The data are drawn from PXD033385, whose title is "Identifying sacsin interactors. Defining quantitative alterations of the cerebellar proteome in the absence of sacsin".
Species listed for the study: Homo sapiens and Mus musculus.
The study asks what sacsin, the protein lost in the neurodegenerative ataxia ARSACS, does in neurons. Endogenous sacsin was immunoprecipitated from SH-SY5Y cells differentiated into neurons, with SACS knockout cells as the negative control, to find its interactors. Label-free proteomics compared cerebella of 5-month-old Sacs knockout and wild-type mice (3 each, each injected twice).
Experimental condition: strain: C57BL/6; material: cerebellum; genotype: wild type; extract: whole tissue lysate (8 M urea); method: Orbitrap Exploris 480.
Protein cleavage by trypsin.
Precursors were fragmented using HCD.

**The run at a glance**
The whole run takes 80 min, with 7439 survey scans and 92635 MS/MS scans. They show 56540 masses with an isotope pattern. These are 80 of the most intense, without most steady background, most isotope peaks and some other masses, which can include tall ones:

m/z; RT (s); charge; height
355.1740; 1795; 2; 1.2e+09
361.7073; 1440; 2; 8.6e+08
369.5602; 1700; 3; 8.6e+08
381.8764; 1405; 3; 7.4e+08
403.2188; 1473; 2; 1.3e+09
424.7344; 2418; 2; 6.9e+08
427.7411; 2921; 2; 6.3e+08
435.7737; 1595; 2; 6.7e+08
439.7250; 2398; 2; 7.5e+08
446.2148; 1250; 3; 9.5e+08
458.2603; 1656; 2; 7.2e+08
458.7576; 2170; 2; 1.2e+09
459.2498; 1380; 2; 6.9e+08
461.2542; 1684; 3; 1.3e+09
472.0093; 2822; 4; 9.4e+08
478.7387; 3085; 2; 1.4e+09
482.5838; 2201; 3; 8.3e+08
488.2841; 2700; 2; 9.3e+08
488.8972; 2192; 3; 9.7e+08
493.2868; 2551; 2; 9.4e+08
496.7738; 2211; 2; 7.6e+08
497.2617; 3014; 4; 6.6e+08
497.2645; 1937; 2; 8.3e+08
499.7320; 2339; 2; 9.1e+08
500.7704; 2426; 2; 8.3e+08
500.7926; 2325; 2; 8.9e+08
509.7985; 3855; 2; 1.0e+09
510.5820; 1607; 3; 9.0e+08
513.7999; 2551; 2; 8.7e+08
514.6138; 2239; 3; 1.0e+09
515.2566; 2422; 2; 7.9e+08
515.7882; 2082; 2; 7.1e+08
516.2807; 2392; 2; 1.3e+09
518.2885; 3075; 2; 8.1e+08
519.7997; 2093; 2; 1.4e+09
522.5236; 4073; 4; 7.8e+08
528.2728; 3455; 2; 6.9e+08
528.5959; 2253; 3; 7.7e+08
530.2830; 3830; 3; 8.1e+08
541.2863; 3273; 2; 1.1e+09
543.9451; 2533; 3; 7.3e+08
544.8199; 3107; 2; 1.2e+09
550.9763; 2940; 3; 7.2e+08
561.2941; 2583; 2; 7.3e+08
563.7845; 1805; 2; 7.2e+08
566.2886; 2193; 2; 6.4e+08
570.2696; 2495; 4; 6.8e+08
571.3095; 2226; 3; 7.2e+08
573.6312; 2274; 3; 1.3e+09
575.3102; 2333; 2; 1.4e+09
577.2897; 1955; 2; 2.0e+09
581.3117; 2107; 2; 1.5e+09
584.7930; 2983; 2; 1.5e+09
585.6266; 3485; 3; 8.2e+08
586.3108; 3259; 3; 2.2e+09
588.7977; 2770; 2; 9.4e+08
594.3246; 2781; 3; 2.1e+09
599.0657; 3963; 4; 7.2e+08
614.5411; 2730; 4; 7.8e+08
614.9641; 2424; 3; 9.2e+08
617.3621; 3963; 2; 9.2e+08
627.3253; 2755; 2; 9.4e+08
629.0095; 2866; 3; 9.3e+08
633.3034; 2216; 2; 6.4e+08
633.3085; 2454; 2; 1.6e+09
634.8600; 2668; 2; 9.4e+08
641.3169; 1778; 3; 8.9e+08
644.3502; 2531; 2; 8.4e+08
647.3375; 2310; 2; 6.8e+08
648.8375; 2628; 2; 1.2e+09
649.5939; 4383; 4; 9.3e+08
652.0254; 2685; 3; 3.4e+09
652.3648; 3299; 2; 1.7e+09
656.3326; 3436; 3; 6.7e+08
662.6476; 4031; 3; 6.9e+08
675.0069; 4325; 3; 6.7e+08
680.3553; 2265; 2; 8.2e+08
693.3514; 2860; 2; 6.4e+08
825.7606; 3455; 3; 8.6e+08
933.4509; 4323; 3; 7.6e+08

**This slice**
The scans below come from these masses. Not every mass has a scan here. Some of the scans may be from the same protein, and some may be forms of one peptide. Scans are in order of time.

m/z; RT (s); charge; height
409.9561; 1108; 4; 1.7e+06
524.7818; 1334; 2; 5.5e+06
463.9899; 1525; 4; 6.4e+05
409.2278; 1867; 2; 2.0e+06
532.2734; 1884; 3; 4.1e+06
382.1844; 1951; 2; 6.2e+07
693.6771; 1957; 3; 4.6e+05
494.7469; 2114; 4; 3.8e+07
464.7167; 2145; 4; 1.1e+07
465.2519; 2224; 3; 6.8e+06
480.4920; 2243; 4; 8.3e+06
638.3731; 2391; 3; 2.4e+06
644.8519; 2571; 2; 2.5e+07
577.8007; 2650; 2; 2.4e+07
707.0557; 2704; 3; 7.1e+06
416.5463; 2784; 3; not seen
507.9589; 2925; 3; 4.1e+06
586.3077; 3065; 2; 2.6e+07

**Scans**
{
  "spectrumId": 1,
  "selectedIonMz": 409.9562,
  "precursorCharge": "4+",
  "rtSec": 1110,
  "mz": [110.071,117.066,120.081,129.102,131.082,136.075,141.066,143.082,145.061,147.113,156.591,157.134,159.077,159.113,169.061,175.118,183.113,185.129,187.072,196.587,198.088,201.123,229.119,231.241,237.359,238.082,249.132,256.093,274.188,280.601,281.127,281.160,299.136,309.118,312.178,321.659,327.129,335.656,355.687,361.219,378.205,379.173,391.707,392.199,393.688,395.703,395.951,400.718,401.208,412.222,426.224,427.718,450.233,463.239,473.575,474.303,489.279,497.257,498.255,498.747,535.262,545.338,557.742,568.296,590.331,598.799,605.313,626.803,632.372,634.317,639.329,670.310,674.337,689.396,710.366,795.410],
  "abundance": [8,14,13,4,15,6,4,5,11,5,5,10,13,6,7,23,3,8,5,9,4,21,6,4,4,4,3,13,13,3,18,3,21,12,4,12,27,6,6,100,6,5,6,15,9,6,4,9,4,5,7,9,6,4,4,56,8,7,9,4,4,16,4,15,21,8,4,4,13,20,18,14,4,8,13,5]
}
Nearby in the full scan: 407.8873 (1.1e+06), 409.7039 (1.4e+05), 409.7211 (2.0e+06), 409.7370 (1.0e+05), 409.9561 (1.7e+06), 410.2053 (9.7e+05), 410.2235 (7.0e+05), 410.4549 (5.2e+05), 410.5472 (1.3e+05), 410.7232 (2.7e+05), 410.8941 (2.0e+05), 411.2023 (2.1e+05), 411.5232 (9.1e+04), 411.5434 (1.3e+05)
Peak labels: 110.071 -> immonium H, 117.066 -> a2, 120.081 -> immonium F, 145.061 -> b2, 156.591 -> y2++, 175.118 -> y1, 249.132 -> y4++, 312.178 -> y2, 355.687 -> y7++, 395.703 -> y15++++, 395.951 -> y15++++ iso1, 426.224 -> y3, 497.257 -> y4, 498.255 -> y14+++, 535.262 -> b11++, 568.296 -> y5, 639.329 -> y6, 710.366 -> y7
Rank 1: GSGFDRGHLAAAANHR
Estimated probability: 99%
Other candidates: none in contention

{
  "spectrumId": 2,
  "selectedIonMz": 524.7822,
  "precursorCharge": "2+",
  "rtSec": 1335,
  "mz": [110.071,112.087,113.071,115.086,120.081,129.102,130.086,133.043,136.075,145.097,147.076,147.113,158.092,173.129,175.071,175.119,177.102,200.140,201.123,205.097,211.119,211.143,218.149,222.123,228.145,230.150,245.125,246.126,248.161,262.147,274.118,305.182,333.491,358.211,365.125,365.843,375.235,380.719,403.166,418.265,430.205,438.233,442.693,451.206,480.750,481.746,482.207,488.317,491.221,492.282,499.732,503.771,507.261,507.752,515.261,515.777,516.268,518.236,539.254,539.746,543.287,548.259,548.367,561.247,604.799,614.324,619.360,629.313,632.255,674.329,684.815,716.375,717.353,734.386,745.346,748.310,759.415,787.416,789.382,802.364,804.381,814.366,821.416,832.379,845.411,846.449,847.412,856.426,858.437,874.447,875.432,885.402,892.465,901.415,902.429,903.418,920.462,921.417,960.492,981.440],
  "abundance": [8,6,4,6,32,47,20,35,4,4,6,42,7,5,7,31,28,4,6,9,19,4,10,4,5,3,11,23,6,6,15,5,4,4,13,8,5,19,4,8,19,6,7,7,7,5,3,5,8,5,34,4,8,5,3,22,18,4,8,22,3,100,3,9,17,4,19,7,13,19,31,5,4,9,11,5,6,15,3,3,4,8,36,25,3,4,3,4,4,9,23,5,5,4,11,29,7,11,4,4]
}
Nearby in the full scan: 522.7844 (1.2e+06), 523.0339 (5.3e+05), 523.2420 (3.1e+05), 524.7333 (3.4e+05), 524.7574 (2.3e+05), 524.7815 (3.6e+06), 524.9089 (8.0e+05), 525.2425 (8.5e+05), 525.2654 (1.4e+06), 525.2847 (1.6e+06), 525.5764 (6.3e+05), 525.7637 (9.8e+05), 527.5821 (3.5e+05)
Peak labels: 112.087 -> immonium R-NH3, 158.092 -> y1-NH3, 175.119 -> y1, 211.119 -> b2-NH3, 228.145 -> b2, 245.125 -> y2-NH3, 262.147 -> y2, 358.211 -> y3-NH3, 375.235 -> y3, 430.205 -> b4, 480.750 -> y8-NH3++, 488.317 -> y4, 515.777 -> precursor-H2O++, 516.268 -> precursor-NH3++, 561.247 -> b5, 619.360 -> y5, 674.329 -> b6, 716.375 -> y6-H2O, 717.353 -> y6-NH3, 734.386 -> y6, 759.415 -> a7, 787.416 -> b7, 804.381 -> y7-NH3, 821.416 -> y7, 846.449 -> a8, 856.426 -> b8-H2O, 874.447 -> b8, 960.492 -> y8-NH3
Rank 1: ARSDMLLSR
Estimated probability: 99%
Other candidates: none in contention

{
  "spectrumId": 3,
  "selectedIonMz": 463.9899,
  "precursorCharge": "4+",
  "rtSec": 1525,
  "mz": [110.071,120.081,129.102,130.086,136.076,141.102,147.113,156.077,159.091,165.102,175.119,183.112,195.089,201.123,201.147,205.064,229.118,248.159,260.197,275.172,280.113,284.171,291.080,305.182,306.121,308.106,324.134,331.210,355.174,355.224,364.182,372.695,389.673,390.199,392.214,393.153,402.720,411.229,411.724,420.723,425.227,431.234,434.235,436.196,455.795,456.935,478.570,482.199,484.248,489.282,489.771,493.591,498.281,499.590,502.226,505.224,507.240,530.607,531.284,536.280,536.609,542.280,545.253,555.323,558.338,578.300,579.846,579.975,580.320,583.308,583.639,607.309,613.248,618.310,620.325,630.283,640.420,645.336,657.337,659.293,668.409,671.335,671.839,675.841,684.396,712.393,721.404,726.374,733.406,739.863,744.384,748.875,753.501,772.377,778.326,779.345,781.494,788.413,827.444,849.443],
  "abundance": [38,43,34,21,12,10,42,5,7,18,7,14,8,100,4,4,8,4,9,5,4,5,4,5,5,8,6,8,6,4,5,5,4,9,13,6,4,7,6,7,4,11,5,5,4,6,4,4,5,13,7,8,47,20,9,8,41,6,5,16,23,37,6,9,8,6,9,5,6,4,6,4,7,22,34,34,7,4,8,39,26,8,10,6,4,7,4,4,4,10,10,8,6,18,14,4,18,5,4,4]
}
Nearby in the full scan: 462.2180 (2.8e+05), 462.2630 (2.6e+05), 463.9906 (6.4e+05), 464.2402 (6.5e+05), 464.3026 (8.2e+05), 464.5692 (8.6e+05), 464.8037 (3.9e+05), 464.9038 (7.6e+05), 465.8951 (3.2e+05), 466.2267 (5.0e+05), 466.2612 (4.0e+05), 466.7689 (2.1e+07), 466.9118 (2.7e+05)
Peak labels: 110.071 -> immonium H, 129.102 -> y1-H2O, 130.086 -> y1-NH3, 147.113 -> y1, 159.091 -> immonium W, 201.123 -> a2, 229.118 -> b2, 284.171 -> y2, 355.174 -> y6-NH3++, 489.771 -> y8-NH3++, 498.281 -> y8++, 499.590 -> y12+++, 502.226 -> int TRED, 542.280 -> y13+++, 579.975 -> y14+++, 726.374 -> y6
Rank 1: DLQTREDIRNAAWHK
Estimated probability: 90%
Other candidates: none in contention
Looks chimeric with: ERVC(cam)NLIDSGTK, charge 3, m/z 464.57; its peaks: 248.159 -> y2, 305.182 -> y3, 392.214 -> y4, 507.240 -> y5, 545.253 -> b4, 620.325 -> y6, 659.293 -> b5, 733.406 -> y7, 772.377 -> b6

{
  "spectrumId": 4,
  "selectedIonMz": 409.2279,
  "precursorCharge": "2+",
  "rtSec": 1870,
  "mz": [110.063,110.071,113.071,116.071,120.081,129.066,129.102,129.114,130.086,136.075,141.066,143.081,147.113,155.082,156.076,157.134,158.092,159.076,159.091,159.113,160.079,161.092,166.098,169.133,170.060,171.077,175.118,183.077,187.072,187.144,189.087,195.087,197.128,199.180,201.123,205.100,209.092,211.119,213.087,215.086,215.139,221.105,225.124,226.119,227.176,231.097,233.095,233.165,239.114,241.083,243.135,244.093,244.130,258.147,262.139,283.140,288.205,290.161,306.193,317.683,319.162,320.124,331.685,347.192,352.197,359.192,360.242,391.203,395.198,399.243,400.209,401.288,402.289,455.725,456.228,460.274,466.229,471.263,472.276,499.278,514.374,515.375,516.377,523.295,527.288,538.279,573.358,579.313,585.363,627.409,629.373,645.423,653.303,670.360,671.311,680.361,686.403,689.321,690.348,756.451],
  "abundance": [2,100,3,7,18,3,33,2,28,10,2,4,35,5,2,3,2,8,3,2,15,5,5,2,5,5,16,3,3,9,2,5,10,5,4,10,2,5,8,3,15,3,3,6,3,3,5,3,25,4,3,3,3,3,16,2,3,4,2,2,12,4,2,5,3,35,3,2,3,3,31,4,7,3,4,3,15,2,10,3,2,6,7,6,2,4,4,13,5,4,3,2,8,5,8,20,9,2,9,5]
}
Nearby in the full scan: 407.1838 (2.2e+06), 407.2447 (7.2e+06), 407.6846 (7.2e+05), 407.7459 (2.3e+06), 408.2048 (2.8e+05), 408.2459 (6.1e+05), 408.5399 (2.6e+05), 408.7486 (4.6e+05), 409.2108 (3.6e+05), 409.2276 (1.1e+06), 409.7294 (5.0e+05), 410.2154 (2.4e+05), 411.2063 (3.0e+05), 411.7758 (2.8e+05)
Peak labels: 129.102 -> y1-H2O, 130.086 -> y1-NH3, 147.113 -> y1, 205.100 -> a2, 215.086 -> b2-H2O, 233.095 -> b2, 244.130 -> y2-H2O, 262.139 -> y2, 359.192 -> y3, 472.276 -> y4, 585.363 -> y5, 686.403 -> y6
Rank 1: MTILPDK
Estimated probability: 99%
Other candidates: none in contention

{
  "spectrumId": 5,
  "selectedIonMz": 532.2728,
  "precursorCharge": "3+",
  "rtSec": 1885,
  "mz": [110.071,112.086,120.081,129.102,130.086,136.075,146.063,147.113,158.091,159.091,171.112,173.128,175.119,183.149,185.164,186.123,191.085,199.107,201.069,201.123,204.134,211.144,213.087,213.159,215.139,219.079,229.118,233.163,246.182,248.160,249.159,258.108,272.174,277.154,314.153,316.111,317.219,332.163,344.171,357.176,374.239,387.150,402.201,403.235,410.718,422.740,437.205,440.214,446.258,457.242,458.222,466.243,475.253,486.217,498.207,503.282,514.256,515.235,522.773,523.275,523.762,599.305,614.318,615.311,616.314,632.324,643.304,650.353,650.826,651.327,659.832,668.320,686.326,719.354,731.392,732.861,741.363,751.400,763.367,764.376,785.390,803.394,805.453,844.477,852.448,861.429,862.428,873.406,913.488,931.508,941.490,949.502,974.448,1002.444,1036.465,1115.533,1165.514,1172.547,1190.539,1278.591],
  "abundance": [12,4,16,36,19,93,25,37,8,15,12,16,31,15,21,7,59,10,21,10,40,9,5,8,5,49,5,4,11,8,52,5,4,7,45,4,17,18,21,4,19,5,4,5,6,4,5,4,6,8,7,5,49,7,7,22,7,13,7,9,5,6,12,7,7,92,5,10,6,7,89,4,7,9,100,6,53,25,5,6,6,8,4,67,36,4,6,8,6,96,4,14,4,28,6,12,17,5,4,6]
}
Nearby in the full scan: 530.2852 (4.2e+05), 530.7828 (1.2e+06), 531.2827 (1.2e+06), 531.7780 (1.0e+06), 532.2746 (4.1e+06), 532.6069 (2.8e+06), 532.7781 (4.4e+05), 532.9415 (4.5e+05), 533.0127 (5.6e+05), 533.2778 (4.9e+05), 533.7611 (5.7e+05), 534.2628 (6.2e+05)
Peak labels: 112.086 -> immonium R-NH3, 129.102 -> y1-H2O, 130.086 -> y1-NH3, 136.075 -> immonium Y, 147.113 -> y1, 186.123 -> y2-H2O, 204.134 -> y2, 249.159 -> a2, 258.108 -> int DAA, 277.154 -> b2, 316.111 -> int GEE, 317.219 -> y3, 446.258 -> y4, 614.318 -> y6-H2O, 616.314 -> y12++, 632.324 -> y6, 650.826 -> y13-H2O++, 651.327 -> y13-H2O++ iso1, 659.832 -> y13++, 719.354 -> y7, 741.363 -> y14++, 861.429 -> y9, 1115.533 -> y11-NH3, 1278.591 -> b12
Rank 1: LYSVRDAASGEEIGK
Estimated probability: 98%
Other candidates: none in contention
Looks chimeric with: LPTTGMTITK, charge 2, m/z 531.80; its peaks: 211.144 -> b2, 248.160 -> y2, 650.353 -> y6, 751.400 -> y7, 852.448 -> y8, 949.502 -> y9

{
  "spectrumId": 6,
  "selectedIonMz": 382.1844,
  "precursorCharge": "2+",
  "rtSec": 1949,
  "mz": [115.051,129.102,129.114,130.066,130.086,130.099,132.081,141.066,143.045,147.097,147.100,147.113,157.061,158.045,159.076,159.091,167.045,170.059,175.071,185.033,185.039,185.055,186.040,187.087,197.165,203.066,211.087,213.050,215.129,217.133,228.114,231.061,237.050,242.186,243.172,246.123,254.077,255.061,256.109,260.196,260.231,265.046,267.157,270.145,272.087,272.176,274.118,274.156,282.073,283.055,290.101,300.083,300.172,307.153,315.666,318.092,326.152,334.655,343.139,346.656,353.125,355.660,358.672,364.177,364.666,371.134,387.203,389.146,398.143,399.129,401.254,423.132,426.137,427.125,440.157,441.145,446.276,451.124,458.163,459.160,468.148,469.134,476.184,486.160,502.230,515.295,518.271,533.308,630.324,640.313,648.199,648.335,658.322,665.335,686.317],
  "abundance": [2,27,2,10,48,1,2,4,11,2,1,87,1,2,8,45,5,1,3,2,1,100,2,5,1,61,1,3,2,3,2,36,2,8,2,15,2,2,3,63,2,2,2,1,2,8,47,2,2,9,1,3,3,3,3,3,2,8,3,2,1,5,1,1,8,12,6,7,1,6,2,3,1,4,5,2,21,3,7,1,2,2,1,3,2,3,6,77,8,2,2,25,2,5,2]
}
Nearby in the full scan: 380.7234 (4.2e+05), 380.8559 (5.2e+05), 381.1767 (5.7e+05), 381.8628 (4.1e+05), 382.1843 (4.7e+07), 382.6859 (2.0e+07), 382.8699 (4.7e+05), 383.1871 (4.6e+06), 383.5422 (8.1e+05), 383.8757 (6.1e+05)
Peak labels: none made
Rank 1: unknown

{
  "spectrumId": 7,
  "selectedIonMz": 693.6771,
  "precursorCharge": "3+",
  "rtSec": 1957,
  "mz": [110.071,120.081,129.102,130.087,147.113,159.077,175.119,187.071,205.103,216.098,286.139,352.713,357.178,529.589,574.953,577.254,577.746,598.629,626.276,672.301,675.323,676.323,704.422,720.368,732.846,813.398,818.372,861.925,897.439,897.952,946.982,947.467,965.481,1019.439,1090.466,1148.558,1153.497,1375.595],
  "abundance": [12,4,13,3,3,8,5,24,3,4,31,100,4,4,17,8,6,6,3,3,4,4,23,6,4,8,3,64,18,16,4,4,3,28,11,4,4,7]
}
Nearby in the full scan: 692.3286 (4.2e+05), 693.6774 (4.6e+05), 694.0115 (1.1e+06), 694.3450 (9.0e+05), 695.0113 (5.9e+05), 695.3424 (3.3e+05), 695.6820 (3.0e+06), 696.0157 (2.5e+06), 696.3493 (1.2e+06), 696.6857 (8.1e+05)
Peak labels: 159.077 -> a2, 175.119 -> y1, 187.071 -> b2, 286.139 -> b3, 352.713 -> y5++, 357.178 -> b4, 598.629 -> y15+++, 704.422 -> y5, 720.368 -> y11++, 813.398 -> y13++, 861.925 -> y14++, 897.439 -> y15++, 946.982 -> y16++, 1148.558 -> y9, 1375.595 -> b13
Rank 1: DAVAPGEYKAEEDPRLYR
Estimated probability: 90%
Other candidates: none in contention

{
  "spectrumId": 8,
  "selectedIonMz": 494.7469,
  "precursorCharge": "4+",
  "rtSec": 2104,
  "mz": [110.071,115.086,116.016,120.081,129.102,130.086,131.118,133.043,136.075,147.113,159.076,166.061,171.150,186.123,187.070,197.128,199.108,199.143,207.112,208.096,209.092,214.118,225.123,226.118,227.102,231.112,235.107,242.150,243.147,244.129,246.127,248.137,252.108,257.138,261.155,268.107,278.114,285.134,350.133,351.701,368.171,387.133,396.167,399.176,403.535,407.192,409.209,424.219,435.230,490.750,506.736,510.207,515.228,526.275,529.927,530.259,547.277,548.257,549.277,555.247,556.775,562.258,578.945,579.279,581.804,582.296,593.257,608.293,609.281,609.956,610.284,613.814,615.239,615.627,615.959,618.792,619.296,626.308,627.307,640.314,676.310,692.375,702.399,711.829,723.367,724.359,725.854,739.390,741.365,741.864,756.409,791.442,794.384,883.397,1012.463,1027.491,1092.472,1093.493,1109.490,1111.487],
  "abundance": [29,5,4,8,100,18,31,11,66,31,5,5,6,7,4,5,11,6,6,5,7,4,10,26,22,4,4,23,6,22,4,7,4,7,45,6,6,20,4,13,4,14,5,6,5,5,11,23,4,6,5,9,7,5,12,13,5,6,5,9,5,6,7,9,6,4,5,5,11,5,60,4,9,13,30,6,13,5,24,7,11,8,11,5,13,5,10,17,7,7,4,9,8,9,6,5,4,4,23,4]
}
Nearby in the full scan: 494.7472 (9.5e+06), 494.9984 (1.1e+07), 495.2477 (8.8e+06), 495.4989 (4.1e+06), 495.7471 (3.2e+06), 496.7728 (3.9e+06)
Peak labels: 110.071 -> immonium H, 120.081 -> immonium F, 129.102 -> y1-H2O, 130.086 -> y1-NH3, 133.043 -> immonium C(cam), 136.075 -> immonium Y, 147.113 -> y1, 159.076 -> int DA-CO, 186.123 -> int NV-CO, 187.070 -> int DA, 199.108 -> int PE-CO, 207.112 -> int AY-CO, 209.092 -> int PE-H2O, 214.118 -> int NV, 225.123 -> b2-NH3, 227.102 -> int PE, 235.107 -> int AY, 242.150 -> b2, 243.147 -> y2-H2O, 244.129 -> y2-NH3, 252.108 -> int HN, 257.138 -> int FH-CO, 261.155 -> y2, 278.114 -> int YN, 285.134 -> int FH, 350.133 -> int DAY, 387.133 -> int PEC(cam), 399.176 -> int FHN, 407.192 -> y3-NH3, 424.219 -> y3, 515.228 -> int KPEC(cam), 526.275 -> b4, 529.927 -> y13+++, 530.259 -> y13+++ iso1, 555.247 -> y9++, 578.945 -> y14+++, 579.279 -> y14+++ iso1, 593.257 -> y5-NH3, 610.284 -> y5, 618.792 -> b10-NH3++, 619.296 -> y10++, 627.307 -> b10++, 640.314 -> b5, 723.367 -> y6, 725.854 -> y12++, 739.390 -> b6, 741.365 -> b12++, 741.864 -> b12++ iso1, 794.384 -> y13++, 883.397 -> y7, 1092.472 -> y9-NH3, 1109.490 -> y9
Rank 1: LQFHNVKPEC(cam)LDAYNK
Estimated probability: 99%
Other candidates: none in contention

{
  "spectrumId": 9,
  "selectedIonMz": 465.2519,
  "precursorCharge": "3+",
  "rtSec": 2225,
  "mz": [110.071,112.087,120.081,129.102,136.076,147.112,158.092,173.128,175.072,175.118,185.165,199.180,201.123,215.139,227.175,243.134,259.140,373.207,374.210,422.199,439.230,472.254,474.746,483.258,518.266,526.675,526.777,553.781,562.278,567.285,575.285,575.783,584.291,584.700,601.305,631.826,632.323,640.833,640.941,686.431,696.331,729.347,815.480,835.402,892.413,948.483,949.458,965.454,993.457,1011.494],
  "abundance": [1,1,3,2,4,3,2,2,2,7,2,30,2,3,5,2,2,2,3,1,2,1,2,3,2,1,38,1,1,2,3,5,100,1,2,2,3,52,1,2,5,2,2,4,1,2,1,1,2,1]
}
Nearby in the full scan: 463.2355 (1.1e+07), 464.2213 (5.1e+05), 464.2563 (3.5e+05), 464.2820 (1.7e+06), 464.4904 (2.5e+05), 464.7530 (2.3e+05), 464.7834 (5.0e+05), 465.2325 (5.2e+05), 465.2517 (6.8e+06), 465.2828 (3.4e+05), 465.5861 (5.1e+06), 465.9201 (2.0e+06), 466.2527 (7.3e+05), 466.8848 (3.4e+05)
Peak labels: 112.087 -> immonium R-NH3, 136.076 -> immonium Y, 158.092 -> y1-NH3, 173.128 -> int SL-CO, 175.118 -> y1, 199.180 -> a2, 201.123 -> int SL, 227.175 -> b2, 259.140 -> y2-NH3, 422.199 -> y3-NH3, 439.230 -> y3, 472.254 -> int DSLR, 474.746 -> y7-NH3++, 483.258 -> y7++, 518.266 -> y8-NH3++, 526.777 -> y8++, 567.285 -> y4, 575.285 -> y9-H2O++, 575.783 -> y9-NH3++, 584.291 -> y9++, 631.826 -> y10-H2O++, 632.323 -> y10-NH3++, 640.833 -> y10++, 696.331 -> y5, 835.402 -> y6-NH3, 948.483 -> y7-NH3
Rank 1: LLDSLREQYTR
Estimated probability: 99%
Other candidates: none in contention

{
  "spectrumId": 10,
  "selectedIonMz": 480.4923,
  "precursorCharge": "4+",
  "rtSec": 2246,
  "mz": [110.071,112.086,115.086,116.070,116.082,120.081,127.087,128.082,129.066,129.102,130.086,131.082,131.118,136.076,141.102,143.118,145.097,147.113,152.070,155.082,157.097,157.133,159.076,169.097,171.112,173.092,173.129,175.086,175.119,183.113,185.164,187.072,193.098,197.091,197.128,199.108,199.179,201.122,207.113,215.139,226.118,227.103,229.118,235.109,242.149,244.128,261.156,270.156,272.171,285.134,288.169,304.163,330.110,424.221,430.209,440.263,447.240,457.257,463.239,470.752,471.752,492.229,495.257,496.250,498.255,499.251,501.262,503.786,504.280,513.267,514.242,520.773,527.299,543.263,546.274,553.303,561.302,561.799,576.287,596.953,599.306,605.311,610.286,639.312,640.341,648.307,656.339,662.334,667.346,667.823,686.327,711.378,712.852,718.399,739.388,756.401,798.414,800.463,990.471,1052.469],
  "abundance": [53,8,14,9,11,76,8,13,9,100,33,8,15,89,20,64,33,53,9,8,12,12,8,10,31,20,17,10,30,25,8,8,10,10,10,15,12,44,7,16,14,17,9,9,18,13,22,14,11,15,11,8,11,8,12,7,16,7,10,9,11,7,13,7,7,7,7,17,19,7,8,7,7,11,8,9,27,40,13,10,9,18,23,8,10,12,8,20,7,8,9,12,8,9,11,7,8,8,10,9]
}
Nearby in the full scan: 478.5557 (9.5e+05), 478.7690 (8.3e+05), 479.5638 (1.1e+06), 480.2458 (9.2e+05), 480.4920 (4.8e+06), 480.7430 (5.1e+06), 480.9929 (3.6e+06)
Compared with scan 8, this peptide measures about 57.02 Da lighter. Recurring here: scan 8's b2, b6, y1, y2, y3 and y5. Moved by the same mass, divided by the ion's charge: scan 8's b12++ to 712.852, y9 to 1052.469.
Peak labels: 110.071 -> immonium H, 120.081 -> immonium F, 129.102 -> y1-H2O, 130.086 -> y1-NH3, 131.082 -> y2++, 136.076 -> immonium Y, 147.113 -> y1, 242.149 -> b2, 244.128 -> y2-NH3, 261.156 -> y2, 330.110 -> int PEC, 424.221 -> y3, 495.257 -> y4, 499.251 -> b13+++, 610.286 -> y5, 712.852 -> b12++, 739.388 -> b6, 1052.469 -> y9
Rank 1: LQFHNVKPECLDAYNK
Estimated probability: 99%
Other candidates: none in contention

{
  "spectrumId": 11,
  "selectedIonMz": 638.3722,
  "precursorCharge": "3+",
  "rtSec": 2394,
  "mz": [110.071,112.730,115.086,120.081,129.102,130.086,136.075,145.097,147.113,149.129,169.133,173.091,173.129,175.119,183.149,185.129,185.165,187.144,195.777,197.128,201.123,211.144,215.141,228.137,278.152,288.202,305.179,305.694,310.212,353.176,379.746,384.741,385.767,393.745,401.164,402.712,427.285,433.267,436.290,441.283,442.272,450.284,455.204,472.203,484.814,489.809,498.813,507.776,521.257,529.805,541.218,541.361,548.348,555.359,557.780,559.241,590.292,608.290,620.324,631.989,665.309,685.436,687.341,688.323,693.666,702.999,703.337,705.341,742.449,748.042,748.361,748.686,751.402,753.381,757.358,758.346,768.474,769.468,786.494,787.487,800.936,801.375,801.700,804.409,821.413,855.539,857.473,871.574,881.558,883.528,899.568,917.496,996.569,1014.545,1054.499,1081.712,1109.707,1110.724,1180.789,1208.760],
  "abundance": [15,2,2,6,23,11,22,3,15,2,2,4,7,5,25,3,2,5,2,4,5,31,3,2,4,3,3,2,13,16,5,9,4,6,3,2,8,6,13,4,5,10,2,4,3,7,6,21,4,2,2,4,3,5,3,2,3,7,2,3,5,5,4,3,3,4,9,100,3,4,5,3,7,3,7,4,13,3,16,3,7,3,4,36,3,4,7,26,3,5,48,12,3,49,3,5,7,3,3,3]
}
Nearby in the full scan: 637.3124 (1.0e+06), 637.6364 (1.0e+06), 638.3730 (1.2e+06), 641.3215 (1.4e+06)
Peak labels: 129.102 -> y1-H2O, 130.086 -> y1-NH3, 147.113 -> y1, 169.133 -> int VP-CO, 173.129 -> int IS-CO, 183.149 -> int LP-CO, 187.144 -> int LT-CO, 197.128 -> int VP, 201.123 -> int IS, 211.144 -> int LP, 215.141 -> int LT, 305.179 -> y3, 310.212 -> int PIV, 353.176 -> y7++, 384.741 -> b7-H2O++, 393.745 -> b7++, 401.164 -> int PSSE, 402.712 -> y8++, 441.283 -> b8-H2O++, 450.284 -> b8++, 472.203 -> int PSSEA, 489.809 -> b9-H2O++, 498.813 -> b9++, 507.776 -> y10++, 521.257 -> y5, 555.359 -> b10++, 608.290 -> y6, 685.436 -> b6, 687.341 -> y7-H2O, 688.323 -> y7-NH3, 705.341 -> y7, 768.474 -> b7-H2O, 769.468 -> b7-NH3, 786.494 -> b7, 804.409 -> y8, 871.574 -> a8, 881.558 -> b8-H2O, 899.568 -> b8, 917.496 -> y9, 1014.545 -> y10, 1081.712 -> a10, 1109.707 -> b10, 1208.760 -> b11
Rank 1: KRISSLTLPIVPSSEASK
Estimated probability: 99%
Other candidates: none in contention

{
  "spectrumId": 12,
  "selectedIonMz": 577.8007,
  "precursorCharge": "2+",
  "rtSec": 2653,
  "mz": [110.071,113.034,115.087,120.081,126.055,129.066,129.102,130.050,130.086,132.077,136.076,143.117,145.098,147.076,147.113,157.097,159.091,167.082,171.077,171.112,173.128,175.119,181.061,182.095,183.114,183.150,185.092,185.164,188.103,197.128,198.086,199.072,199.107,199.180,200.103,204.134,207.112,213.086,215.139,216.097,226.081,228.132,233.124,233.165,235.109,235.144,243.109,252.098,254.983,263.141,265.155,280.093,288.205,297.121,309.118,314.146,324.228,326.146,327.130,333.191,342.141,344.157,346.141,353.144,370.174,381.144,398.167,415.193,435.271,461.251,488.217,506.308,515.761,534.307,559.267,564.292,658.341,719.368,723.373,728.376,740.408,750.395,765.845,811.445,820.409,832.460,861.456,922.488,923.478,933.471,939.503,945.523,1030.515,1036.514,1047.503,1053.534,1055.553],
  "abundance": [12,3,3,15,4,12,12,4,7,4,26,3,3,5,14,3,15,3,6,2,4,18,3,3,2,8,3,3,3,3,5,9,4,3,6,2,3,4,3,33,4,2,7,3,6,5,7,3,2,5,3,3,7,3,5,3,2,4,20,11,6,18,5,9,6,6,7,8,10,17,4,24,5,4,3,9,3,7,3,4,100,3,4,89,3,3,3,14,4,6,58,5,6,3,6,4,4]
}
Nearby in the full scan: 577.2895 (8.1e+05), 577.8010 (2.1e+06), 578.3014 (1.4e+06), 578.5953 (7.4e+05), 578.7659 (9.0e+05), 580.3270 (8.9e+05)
Peak labels: 120.081 -> immonium F, 136.076 -> immonium Y, 175.119 -> y1, 188.103 -> a2, 198.086 -> b2-H2O, 199.072 -> b2-NH3, 200.103 -> int QA, 207.112 -> int AY-CO, 216.097 -> b2, 235.109 -> int AY, 243.109 -> int NQ, 288.205 -> y2, 314.146 -> int NQA, 326.146 -> b3-H2O, 327.130 -> b3-NH3, 344.157 -> b3, 398.167 -> b4-NH3, 415.193 -> b4, 435.271 -> y3, 506.308 -> y4, 740.408 -> y6, 811.445 -> y7, 939.503 -> y8, 1036.514 -> y9-NH3
Rank 1: TNQAYAAFLR
Estimated probability: 99%
Other candidates: none in contention

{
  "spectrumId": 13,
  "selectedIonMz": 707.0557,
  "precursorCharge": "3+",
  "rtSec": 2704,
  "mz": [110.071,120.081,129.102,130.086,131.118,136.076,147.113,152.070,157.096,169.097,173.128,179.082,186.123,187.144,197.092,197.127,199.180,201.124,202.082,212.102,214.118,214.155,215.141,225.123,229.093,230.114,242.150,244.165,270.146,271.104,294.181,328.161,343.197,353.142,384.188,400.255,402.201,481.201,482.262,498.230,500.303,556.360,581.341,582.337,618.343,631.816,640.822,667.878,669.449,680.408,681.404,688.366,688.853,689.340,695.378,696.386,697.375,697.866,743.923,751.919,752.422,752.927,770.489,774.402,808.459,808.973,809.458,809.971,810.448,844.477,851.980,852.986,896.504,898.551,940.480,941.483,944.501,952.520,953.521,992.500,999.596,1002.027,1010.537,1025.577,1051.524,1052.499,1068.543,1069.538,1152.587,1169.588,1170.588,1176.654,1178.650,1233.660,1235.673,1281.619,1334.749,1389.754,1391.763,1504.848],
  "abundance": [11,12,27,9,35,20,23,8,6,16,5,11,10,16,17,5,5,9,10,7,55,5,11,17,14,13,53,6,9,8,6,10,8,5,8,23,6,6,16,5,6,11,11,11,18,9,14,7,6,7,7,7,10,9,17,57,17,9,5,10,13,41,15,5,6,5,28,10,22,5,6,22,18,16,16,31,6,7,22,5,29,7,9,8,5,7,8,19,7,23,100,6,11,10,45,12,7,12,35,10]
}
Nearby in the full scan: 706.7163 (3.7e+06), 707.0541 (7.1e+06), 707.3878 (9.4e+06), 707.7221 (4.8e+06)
Peak labels: none made
Rank 1: no peptide assigned

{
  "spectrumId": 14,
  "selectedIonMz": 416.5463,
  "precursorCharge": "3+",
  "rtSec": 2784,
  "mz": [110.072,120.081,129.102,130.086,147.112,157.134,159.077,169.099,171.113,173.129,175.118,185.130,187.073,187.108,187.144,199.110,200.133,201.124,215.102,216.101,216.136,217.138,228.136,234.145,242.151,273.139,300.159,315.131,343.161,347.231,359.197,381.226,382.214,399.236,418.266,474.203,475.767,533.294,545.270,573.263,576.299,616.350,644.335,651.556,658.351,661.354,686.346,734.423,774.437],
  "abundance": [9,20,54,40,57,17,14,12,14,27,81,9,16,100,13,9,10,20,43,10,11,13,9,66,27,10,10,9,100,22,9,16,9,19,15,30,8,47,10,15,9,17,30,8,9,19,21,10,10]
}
Peak labels: 129.102 -> y1-H2O, 130.086 -> y1-NH3, 147.112 -> y1, 157.134 -> int AI-CO, 159.077 -> int DA-CO, 185.130 -> int AI, 187.073 -> int DA, 187.108 -> a2, 201.124 -> y4-NH3++, 215.102 -> b2, 216.136 -> y2-H2O, 228.136 -> int VQ, 234.145 -> y2, 242.151 -> int LQ, 315.131 -> int QDA, 343.161 -> b3, 347.231 -> y3, 418.266 -> y4, 474.203 -> b4, 533.294 -> y5, 661.354 -> y6, 774.437 -> y7
Rank 1: DVQMLQDAISK
Estimated probability: 99%
Other candidates: none in contention

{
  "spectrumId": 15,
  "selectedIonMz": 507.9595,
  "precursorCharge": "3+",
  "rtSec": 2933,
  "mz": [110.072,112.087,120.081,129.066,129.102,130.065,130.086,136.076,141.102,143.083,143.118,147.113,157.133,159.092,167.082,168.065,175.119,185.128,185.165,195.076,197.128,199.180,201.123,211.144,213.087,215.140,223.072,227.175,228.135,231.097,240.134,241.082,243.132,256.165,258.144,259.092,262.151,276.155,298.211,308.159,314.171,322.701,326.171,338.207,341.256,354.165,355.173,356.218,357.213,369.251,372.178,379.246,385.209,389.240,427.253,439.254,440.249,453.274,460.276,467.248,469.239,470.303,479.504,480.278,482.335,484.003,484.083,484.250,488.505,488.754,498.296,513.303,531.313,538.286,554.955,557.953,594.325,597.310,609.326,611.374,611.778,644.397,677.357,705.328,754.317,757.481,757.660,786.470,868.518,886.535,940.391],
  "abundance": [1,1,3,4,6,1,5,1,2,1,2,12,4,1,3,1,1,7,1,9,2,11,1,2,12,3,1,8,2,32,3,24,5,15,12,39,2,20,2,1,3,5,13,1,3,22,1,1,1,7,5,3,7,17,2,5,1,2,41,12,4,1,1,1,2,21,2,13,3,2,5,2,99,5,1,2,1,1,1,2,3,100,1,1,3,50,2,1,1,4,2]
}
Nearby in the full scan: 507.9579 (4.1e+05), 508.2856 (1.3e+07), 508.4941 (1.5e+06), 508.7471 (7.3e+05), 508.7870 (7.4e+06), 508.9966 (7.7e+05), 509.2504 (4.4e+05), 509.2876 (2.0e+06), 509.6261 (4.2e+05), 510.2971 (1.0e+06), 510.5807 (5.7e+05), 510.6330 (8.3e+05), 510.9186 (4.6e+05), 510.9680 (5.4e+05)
Peak labels: none made
Rank 1: unassigned
Several fragments fit a peptide of similar m/z: EEILAALEK, charge 2, m/z 508.29; its peaks: 147.113 -> y1, 259.092 -> b2, 276.155 -> y2, 372.178 -> b3, 389.240 -> y3, 460.276 -> y4, 531.313 -> y5, 644.397 -> y6, 757.481 -> y7

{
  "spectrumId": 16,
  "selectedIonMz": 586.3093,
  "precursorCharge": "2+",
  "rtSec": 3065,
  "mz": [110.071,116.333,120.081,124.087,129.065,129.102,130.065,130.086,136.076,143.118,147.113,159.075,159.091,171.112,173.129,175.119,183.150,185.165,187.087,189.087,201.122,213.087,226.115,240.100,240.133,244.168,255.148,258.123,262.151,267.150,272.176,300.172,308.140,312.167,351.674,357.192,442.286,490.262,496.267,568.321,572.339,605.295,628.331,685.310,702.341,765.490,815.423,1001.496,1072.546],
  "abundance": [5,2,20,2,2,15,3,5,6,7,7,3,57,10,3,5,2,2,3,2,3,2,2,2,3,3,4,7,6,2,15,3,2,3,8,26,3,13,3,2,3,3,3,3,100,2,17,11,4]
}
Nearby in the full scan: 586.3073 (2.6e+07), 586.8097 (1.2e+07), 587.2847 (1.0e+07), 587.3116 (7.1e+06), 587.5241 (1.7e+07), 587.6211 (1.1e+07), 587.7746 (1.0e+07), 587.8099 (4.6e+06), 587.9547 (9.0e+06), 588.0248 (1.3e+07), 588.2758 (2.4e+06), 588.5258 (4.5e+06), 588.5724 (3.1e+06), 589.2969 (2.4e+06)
Peak labels: 143.118 -> a2, 159.091 -> immonium W, 171.112 -> b2, 175.119 -> y1, 213.087 -> int PD, 258.123 -> int AW, 262.151 -> y2, 272.176 -> int WI-CO, 300.172 -> int WI, 351.674 -> y6++, 357.192 -> b3, 490.262 -> y4, 605.295 -> y5, 685.310 -> y6-NH3, 702.341 -> y6, 815.423 -> y7, 1001.496 -> y8, 1072.546 -> y9
Rank 1: VAWIPDVESR
Estimated probability: 99%
Other candidates: none in contention

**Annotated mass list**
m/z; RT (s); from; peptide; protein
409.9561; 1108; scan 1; GSGFDRGHLAAAANHR; Endog
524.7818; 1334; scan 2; ARSDMLLSR; Nipsnap2
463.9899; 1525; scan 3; DLQTREDIRNAAWHK; Nipsnap2
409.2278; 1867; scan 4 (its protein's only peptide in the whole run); MTILPDK; Syt11 (rests on one peptide)
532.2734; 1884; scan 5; LYSVRDAASGEEIGK; Thop1
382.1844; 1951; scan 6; unknown; -
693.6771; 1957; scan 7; DAVAPGEYKAEEDPRLYR; Pitpnm1
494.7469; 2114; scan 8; LQFHNVKPEC(cam)LDAYNK; Nipsnap2
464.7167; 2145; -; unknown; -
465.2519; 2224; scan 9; LLDSLREQYTR; Sestd1
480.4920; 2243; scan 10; LQFHNVKPECLDAYNK; Nipsnap2
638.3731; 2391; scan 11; KRISSLTLPIVPSSEASK; Gabra6
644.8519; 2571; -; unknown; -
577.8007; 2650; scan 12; TNQAYAAFLR; Pitpnm1
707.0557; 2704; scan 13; unknown; -
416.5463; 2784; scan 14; DVQMLQDAISK; Cdc37
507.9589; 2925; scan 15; unknown; -
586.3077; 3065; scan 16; VAWIPDVESR; Scg2

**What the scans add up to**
- Scans 2, 3, 8 and 10: 3 peptides of Protein NipSnap homolog 2 (Nipsnap2, O55126). These scans cover residues 71-86, 151-159 and 236-250 of its 281 residues.
- Scans 7 and 12: 2 peptides of Membrane-associated phosphatidylinositol transfer protein 1 (Pitpnm1, O35954). These scans cover residues 146-163 and 539-548 of its 1243 residues.